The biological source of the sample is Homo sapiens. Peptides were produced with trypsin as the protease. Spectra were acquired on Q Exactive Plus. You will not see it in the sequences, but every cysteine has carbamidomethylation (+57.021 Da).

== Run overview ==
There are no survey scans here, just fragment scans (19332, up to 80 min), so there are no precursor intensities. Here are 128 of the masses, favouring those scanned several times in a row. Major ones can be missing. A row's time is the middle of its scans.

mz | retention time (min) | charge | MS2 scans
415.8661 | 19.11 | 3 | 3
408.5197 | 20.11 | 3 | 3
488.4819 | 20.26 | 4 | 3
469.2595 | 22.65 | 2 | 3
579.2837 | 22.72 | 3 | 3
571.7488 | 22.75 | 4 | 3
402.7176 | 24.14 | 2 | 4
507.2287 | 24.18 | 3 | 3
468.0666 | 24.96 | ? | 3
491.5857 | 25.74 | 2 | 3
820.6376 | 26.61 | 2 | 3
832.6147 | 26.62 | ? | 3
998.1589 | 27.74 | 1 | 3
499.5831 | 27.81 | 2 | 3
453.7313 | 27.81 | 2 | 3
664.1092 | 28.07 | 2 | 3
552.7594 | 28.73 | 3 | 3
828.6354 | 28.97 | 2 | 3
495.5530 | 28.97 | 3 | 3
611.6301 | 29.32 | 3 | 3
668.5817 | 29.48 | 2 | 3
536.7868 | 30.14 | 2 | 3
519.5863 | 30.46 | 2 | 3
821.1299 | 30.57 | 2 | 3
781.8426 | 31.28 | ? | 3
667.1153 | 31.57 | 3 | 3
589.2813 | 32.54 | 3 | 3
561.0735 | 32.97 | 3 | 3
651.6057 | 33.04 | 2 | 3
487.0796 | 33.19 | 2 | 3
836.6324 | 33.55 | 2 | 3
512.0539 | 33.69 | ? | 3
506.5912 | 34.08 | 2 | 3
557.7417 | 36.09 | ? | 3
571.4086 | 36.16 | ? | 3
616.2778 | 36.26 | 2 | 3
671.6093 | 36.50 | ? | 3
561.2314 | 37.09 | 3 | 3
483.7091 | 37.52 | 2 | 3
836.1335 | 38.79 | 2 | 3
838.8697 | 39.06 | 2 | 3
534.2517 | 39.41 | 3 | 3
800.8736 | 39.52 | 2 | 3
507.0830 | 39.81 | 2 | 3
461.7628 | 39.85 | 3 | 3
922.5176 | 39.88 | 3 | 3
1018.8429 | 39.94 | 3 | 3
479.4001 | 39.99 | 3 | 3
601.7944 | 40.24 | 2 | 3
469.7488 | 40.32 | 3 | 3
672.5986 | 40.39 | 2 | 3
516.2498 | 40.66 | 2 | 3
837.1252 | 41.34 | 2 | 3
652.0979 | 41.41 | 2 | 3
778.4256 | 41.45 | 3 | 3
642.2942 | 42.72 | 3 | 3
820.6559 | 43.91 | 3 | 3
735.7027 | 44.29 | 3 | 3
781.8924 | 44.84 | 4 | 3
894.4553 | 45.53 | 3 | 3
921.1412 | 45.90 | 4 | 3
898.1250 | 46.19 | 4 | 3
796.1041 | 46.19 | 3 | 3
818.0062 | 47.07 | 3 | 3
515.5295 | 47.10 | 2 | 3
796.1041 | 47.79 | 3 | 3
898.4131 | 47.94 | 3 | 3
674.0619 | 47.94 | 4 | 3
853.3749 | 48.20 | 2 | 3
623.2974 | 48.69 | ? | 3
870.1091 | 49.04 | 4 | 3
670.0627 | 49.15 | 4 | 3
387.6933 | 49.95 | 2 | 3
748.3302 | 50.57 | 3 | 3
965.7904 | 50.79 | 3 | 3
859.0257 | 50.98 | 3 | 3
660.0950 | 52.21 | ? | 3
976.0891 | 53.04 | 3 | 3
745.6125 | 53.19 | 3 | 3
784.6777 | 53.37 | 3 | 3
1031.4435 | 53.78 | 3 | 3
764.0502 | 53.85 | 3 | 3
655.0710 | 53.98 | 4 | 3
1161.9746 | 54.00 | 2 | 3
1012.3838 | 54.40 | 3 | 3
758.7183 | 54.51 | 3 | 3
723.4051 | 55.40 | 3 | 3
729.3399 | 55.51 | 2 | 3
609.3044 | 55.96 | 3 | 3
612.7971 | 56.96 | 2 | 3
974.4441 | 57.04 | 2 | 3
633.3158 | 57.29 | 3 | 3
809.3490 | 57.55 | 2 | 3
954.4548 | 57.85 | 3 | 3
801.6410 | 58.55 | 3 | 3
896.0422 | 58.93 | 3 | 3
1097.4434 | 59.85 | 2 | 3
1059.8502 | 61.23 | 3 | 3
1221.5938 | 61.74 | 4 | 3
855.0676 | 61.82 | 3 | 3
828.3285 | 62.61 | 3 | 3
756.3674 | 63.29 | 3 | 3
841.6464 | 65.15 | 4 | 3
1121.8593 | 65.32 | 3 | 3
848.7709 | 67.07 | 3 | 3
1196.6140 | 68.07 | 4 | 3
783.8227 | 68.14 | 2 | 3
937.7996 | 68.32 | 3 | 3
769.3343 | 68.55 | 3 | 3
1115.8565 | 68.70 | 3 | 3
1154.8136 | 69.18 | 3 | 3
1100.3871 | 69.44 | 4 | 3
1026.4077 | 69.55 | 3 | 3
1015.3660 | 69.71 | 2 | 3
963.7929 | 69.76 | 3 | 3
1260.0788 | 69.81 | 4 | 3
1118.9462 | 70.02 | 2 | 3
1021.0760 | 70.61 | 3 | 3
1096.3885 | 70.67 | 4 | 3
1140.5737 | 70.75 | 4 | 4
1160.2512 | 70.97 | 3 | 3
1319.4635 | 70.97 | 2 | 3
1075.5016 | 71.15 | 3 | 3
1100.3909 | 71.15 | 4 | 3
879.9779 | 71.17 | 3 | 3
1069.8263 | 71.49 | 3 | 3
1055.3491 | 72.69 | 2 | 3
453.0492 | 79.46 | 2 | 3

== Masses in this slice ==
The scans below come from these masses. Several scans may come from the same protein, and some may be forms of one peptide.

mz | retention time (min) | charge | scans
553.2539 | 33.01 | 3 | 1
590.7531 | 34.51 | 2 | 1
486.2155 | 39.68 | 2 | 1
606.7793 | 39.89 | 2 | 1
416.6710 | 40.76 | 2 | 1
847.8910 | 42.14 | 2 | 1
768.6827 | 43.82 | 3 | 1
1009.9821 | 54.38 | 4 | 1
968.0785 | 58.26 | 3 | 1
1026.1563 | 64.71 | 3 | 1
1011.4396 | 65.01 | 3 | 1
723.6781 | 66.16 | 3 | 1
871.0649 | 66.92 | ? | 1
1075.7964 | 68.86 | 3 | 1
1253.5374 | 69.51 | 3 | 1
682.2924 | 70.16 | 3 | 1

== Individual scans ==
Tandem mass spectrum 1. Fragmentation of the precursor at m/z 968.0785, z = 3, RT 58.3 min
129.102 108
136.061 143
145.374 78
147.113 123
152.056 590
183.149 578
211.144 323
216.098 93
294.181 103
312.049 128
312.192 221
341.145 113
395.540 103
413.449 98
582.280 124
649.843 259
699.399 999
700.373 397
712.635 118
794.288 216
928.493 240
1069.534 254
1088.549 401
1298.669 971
Peak identities:
ion	m/z
y1 +K	147.113
y6	699.399
y8 +TQ	928.493
y9 +C	1088.549
y11 +PL	1298.669
y11++	649.843
b3 +ASG	216.098
y1-H2O	129.102
int. PI-CO	183.149
int. PI	211.144
int. QPD	341.145
Top hit: ASGDYDNDCTNPIT(ph)PLCTQPDQVIK
Estimated confidence: very low, 30%
Lower-ranked matches: ASGDY(ph)DNDCTNPITPLCTQPDQVIK - very low, 25%; ASGDYDNDCT(ph)NPITPLCTQPDQVIK - very low, 25%; AS(ph)GDYDNDCTNPITPLCTQPDQVIK - very low, 5%
Source protein: WD repeat-containing protein 48 (WDR48, Q8TAF3)

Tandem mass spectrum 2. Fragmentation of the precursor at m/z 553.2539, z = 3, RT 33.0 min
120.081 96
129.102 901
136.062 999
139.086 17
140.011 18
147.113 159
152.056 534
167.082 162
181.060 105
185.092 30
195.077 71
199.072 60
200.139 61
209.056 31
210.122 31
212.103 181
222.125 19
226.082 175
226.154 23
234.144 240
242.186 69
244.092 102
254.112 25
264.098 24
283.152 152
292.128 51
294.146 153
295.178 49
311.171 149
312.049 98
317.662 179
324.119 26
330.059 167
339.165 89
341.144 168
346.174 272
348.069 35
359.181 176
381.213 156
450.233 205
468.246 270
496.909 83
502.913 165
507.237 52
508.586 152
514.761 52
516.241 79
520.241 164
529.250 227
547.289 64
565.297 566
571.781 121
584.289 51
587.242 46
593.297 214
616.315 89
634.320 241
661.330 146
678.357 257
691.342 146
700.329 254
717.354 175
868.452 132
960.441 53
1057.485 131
Peak identities:
ion	m/z
y1 +K	147.113
y2 +S	234.144
y3 +F	381.213
y4 +S	468.246
y5 +P	565.297
y5++	283.152
y10++	587.242
b2 +EN	244.092
y1-H2O	129.102
y4-H2O	450.233
y5-H2O	547.289
y6-H3PO4	634.320
y6-H3PO4++	317.662
b2-H2O	226.082
b3-H2O	339.165
b6-H2O	678.357
int. PNE	341.144
Imm-F	120.081
Top hit: ENIKPNETS(ph)PSFSK
Estimated confidence: fairly high, 95%
Source protein: Ataxin-2 (ATXN2, Q99700)

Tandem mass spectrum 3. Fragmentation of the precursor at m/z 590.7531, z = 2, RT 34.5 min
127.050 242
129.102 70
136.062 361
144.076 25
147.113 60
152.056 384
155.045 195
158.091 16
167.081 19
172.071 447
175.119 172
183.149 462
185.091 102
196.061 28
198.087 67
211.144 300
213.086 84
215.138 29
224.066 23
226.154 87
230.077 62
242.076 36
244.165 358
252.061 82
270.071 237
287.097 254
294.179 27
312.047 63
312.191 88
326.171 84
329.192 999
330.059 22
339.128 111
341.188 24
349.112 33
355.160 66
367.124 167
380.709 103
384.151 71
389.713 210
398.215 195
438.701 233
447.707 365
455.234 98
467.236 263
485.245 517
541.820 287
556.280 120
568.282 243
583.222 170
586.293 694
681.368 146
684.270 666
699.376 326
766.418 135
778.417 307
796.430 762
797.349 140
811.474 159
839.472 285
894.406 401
Peak identities:
ion	m/z
y1 +R	175.119
y3 +PG	329.192
y5 +SS(ph)	583.222
y6 +T	684.270
y7 +L	797.349
y8 +P	894.406
y8++	447.707
b2 +GN	172.071
b3 +D	287.097
b4 +P	384.151
y1-NH3	158.091
y4-H3PO4	398.215
y5-H3PO4	485.245
y6-H3PO4	586.293
y7-H3PO4	699.376
y8-H3PO4	796.430
y8-H2O++	438.701
b2-NH3	155.045
b3-NH3	270.071
b4-NH3	367.124
a2	144.076
int. PL-CO	183.149
int. DP-CO	185.091
int. PL	211.144
int. DP	213.086
int. LT	215.138
int. ND	230.077
int. PLT-H2O	294.179
int. PLT	312.191
int. DPL	326.171
Top hit: GNDPLTSS(ph)PGR
Estimated confidence: high, 98%
Source protein: DNA replication licensing factor MCM2 (MCM2, P49736)

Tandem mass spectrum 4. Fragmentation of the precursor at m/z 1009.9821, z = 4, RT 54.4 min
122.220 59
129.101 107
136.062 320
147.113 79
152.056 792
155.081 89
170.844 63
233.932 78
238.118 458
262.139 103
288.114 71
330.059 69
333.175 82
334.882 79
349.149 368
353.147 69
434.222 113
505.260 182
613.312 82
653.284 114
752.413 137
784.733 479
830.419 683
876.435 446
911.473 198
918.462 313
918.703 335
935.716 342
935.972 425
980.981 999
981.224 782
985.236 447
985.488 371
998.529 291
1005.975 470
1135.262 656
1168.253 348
Peak identities:
ion	m/z
y1 +K	147.113
y2 +D	262.139
y3 +A	333.175
y4 +T	434.222
y5 +A	505.260
y8 +PEV	830.419
y22+++	784.733
y1-H2O	129.101
precursor-H3PO4++++	985.488
Top hit: EAS(ph)PAPLAQGEPGREDLPTRLPALGEAHVS(ph)PEVATADK
Estimated confidence: low, 50%
Lower-ranked matches: EASPAPLAQGEPGREDLPT(ph)RLPALGEAHVS(ph)PEVATADK - very low, 5%
Source protein: PHD and RING finger domain-containing protein 1 (PHRF1, Q9P1Y6), if the peptide is right

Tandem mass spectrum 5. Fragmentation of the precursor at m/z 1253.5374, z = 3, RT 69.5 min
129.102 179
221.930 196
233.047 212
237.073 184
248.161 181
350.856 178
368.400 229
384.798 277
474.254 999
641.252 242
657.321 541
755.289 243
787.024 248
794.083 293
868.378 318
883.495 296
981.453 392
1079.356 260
Peak identities:
ion	m/z
y2 +TK	248.161
y4 +PE	474.254
y5 +S(ph)	641.252
y6 +N	755.289
y7 +L	868.378
y8 +L	981.453
y1-H2O	129.102
y6-H3PO4	657.321
y8-H3PO4	883.495
Top hit: EEGEGMETTDTESVSSASTYTQSLEQLLNS(ph)PETK
Estimated confidence: low, 60%
Source protein: GRIP and coiled-coil domain-containing protein 2 (GCC2, Q8IWJ2), if the peptide is right

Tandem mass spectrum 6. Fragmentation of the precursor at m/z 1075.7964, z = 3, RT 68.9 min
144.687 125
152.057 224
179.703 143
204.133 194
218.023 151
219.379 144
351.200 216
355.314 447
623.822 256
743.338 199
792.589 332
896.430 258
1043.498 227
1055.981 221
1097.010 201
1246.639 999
Peak identities:
ion	m/z
y2 +GK	204.133
y3 +F	351.200
y10	1246.639
y10++	623.822
Top hit: KLESS(ph)EENLS(ph)SEDEELPCFQHLLFGK
Estimated confidence: very low, 10%
Lower-ranked matches: KLES(ph)SEENLS(ph)SEDEELPCFQHLLFGK - very low, 10%; KLESS(ph)EENLSS(ph)EDEELPCFQHLLFGK - very low, 10%; KLES(ph)SEENLSS(ph)EDEELPCFQHLLFGK - very low, 10%
Source protein: Breast cancer type 1 susceptibility protein (BRCA1, P38398), if the peptide is right

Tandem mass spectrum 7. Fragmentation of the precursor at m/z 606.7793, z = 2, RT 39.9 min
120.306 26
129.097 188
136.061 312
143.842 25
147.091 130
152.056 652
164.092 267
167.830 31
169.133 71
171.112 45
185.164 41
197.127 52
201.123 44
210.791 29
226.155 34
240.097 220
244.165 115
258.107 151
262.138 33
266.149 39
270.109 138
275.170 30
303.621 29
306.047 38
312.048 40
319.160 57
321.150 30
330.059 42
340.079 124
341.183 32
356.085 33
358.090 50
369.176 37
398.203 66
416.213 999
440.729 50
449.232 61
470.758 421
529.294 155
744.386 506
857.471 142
Peak identities:
ion	m/z
y2 +DK	262.138
y3 +G	319.160
y4 +P	416.213
y5 +L	529.294
y7 +SQ	744.386
y8 +L	857.471
b3 +S(ph)ST	356.085
y4-H2O	398.203
y9-H2O++	470.758
b3-H3PO4	258.107
int. LS	201.123
int. PGD	270.109
Top hit: S(ph)STLSQLPGDK
Estimated confidence: low, 55%
Lower-ranked matches: SS(ph)TLSQLPGDK - very low, 30%; SST(ph)LSQLPGDK - very low, 15%
Source protein: C-Jun-amino-terminal kinase-interacting protein 4 (SPAG9, O60271)

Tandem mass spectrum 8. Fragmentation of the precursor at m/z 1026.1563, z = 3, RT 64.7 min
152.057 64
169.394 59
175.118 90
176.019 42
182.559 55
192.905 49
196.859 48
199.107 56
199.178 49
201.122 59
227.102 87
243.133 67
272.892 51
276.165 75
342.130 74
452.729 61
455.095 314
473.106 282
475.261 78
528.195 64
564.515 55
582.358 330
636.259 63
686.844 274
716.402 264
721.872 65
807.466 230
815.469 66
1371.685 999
Peak identities:
ion	m/z
y1 +R	175.118
y2 +T	276.165
y4 +QA	475.261
y6 +LQ	716.402
y7 +V	815.469
y12	1371.685
int. PE-CO	199.107
int. SL	201.122
int. PE	227.102
int. LE	243.133
int. PED	342.130
Top hit: GGAGTGGTGS(ph)PQASLEILAPEDSQVLQQATR
Estimated confidence: low, 40%
Lower-ranked matches: GGAGTGGTGSPQAS(ph)LEILAPEDSQVLQQATR - very low, 10%; GGAGT(ph)GGTGSPQASLEILAPEDSQVLQQATR - very low, 5%; GGAGTGGT(ph)GSPQASLEILAPEDSQVLQQATR - very low, 5%
Source protein: Angiomotin-like protein 2 (AMOTL2, Q9Y2J4), if the peptide is right

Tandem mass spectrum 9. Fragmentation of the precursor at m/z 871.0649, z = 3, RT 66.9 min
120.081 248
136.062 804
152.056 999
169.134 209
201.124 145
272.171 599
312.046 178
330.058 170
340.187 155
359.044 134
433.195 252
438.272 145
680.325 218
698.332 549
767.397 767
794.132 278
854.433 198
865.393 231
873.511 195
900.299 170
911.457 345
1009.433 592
Peak identities:
ion	m/z
y2 +PR	272.171
y7	865.393
y7++	433.195
y9 +GS	1009.433
b7	698.332
y7-H3PO4	767.397
y8-H3PO4	854.433
y9-H3PO4	911.457
b7-H2O	680.325
int. SL	201.124
int. PLE	340.187
Imm-F	120.081
Top hit: EGDPVSLSTPLETEFGSPSELS(ph)PR
Estimated confidence: low, 55%
Source protein: Telomerase Cajal body protein 1 (WRAP53, Q9BUR4), if the peptide is right

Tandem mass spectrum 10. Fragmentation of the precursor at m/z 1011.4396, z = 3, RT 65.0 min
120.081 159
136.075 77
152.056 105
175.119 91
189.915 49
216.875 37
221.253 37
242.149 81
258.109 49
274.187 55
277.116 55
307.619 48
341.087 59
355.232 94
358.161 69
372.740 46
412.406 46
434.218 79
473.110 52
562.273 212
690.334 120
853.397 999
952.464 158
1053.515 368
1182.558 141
Peak identities:
ion	m/z
y1 +R	175.119
y2 +V	274.187
y3 +C	434.218
y4 +Q	562.273
y5 +Q	690.334
y6 +Y	853.397
y7 +V	952.464
y8 +T	1053.515
y9 +E	1182.558
b2 +QL	242.149
b3 +I	355.232
int. FE	277.116
int. IED	358.161
Imm-F	120.081
Imm-Y	136.075
Top hit: QLIIEDPYYGNDS(ph)DFETVYQQCVR
Estimated confidence: low, 55%
Lower-ranked matches: QLIIEDPYY(ph)GNDSDFETVYQQCVR - very low, 15%; QLIIEDPY(ph)YGNDSDFETVYQQCVR - very low, 15%
Source protein: Low molecular weight phosphotyrosine protein phosphatase (ACP1, P24666)

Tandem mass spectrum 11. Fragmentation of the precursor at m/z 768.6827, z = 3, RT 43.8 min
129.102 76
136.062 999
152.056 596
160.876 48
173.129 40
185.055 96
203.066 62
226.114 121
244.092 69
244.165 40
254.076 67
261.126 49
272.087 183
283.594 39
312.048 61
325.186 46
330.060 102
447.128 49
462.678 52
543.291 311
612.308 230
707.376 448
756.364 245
Peak identities: no assignments
Top hit: no peptide assigned

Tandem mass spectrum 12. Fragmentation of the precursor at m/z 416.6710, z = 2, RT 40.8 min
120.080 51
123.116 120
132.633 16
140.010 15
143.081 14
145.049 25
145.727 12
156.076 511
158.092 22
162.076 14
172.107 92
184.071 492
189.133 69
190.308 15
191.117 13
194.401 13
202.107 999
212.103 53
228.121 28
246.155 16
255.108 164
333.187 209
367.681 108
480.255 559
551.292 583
Peak identities:
ion	m/z
y2 +AR	246.155
y3 +S	333.187
y1-NH3	158.092
precursor-H3PO4++	367.681
Imm-F	120.080
Top hit: GFS(ph)QSAR
Estimated confidence: fairly high, 90%
Source protein: Zinc finger protein 227 (ZNF227, Q86WZ6)

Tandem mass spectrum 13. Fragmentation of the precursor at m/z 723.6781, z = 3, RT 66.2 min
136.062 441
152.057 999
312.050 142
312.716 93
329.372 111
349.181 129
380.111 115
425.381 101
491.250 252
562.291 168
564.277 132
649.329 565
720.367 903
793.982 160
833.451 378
Peak identities:
ion	m/z
y3 +SSR	349.181
y5 +AA	491.250
y6 +A	562.291
y7 +S	649.329
y8 +A	720.367
y9 +L	833.451
Top hit: GS(ph)PQSAAAELSSGLLASAAASSR
Estimated confidence: low, 45%
Lower-ranked matches: GSPQSAAAELS(ph)SGLLASAAASSR - very low, 15%; GSPQSAAAELSS(ph)GLLASAAASSR - very low, 15%; GSPQS(ph)AAAELSSGLLASAAASSR - very low, 10%
Source protein: Forkhead box protein C1 (FOXC1, Q12948)

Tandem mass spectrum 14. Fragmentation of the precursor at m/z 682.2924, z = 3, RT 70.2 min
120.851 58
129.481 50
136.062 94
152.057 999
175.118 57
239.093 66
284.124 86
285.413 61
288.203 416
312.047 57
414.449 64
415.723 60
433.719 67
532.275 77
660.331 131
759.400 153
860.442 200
Peak identities:
ion	m/z
y1 +R	175.118
y2 +L	288.203
y4 +ED	532.275
y5 +Q	660.331
y6 +V	759.400
y7 +T	860.442
int. PAD	284.124
Top hit: S(ph)SS(ph)PAPADIAQTVQEDLR
Estimated confidence: low, 40%
Lower-ranked matches: SS(ph)S(ph)PAPADIAQTVQEDLR - very low, 35%; S(ph)S(ph)SPAPADIAQTVQEDLR - very low, 10%
Source protein: Ras GTPase-activating protein-binding protein 1 (G3BP1, Q13283)

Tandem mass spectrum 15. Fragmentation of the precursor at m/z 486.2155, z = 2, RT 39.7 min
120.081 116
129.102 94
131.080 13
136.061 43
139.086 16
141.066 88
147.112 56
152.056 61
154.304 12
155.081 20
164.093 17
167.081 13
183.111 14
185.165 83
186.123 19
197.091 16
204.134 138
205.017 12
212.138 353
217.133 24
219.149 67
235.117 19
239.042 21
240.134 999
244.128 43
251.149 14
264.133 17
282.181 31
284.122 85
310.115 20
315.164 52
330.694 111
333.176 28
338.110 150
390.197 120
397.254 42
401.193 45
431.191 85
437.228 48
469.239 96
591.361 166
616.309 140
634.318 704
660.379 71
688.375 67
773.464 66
Peak identities:
ion	m/z
y1 +K	147.112
y2 +G	204.134
y3 +E	333.176
y4 +G	390.197
y5++ +P	244.128
y6 +F	634.318
b2 +S(ph)A	239.042
b3 +V	338.110
y1-H2O	129.102
y2-H2O	186.123
y3-H2O	315.164
y5-H2O	469.239
y6-H2O	616.309
b2-H3PO4	141.066
b3-H3PO4	240.134
a3	310.115
precursor-H3PO4++	437.228
int. PG	155.081
int. PGE	284.122
int. FPGE	431.191
Imm-F	120.081
Top hit: S(ph)AVFPGEGK
Estimated confidence: high, 99%
Source protein: Pleckstrin homology domain-containing family A member 6 (PLEKHA6, Q9Y2H5)

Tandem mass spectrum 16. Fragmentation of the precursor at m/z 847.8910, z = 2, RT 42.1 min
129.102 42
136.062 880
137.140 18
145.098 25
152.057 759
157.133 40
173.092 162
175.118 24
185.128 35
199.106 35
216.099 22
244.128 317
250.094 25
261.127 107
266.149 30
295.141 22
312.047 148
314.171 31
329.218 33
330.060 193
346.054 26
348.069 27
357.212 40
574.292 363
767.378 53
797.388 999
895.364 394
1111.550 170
Peak identities:
ion	m/z
y1 +R	175.118
y5	574.292
y8 +PGS(ph)	895.364
b2 +TA	173.092
b3 +A	244.128
b4 +L	357.212
y8-H3PO4	797.388
y11-H3PO4	1111.550
a2	145.098
a4	329.218
int. AL-CO	157.133
int. AL	185.128
int. NT	216.099
int. ALE	314.171
Top hit: TAALESNLPGS(ph)PNTSR
Estimated confidence: fairly high, 90%
Source protein: 1-phosphatidylinositol 4,5-bisphosphate phosphodiesterase eta-1 (PLCH1, Q4KWH8)

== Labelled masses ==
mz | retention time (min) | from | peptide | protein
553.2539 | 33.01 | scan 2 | ENIKPNETS(ph)PSFSK | ATXN2
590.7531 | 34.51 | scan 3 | GNDPLTSS(ph)PGR | MCM2
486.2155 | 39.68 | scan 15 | S(ph)AVFPGEGK | PLEKHA6
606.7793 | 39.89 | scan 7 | S(ph)STLSQLPGDK (site uncertain) | SPAG9
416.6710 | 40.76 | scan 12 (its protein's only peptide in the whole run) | GFS(ph)QSAR | ZNF227 (rests on one peptide)
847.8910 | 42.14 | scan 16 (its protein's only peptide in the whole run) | TAALESNLPGS(ph)PNTSR | PLCH1 (rests on one peptide)
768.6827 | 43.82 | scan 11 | unknown | -
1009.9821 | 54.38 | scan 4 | EAS(ph)PAPLAQGEPGREDLPTRLPALGEAHVS(ph)PEVATADK (uncertain) | PHRF1, if the peptide is right
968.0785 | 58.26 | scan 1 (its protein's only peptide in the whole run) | ASGDYDNDCTNPIT(ph)PLCTQPDQVIK (site uncertain) | WDR48 (rests on one peptide)
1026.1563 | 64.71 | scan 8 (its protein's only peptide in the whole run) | GGAGTGGTGS(ph)PQASLEILAPEDSQVLQQATR (only a guess) | AMOTL2, if the peptide is right (rests on one peptide)
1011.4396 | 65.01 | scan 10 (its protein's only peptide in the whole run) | QLIIEDPYYGNDS(ph)DFETVYQQCVR (site uncertain) | ACP1 (rests on one peptide)
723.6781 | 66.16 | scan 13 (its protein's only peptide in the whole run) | GS(ph)PQSAAAELSSGLLASAAASSR (site uncertain) | FOXC1 (rests on one peptide)
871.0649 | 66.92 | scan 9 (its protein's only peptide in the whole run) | EGDPVSLSTPLETEFGSPSELS(ph)PR (uncertain) | WRAP53, if the peptide is right (rests on one peptide)
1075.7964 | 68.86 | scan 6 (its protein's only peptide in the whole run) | KLESS(ph)EENLS(ph)SEDEELPCFQHLLFGK (only a guess) | BRCA1, if the peptide is right (rests on one peptide)
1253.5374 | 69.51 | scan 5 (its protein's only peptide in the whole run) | EEGEGMETTDTESVSSASTYTQSLEQLLNS(ph)PETK (uncertain) | GCC2, if the peptide is right (rests on one peptide)
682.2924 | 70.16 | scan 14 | S(ph)SS(ph)PAPADIAQTVQEDLR (site uncertain) | G3BP1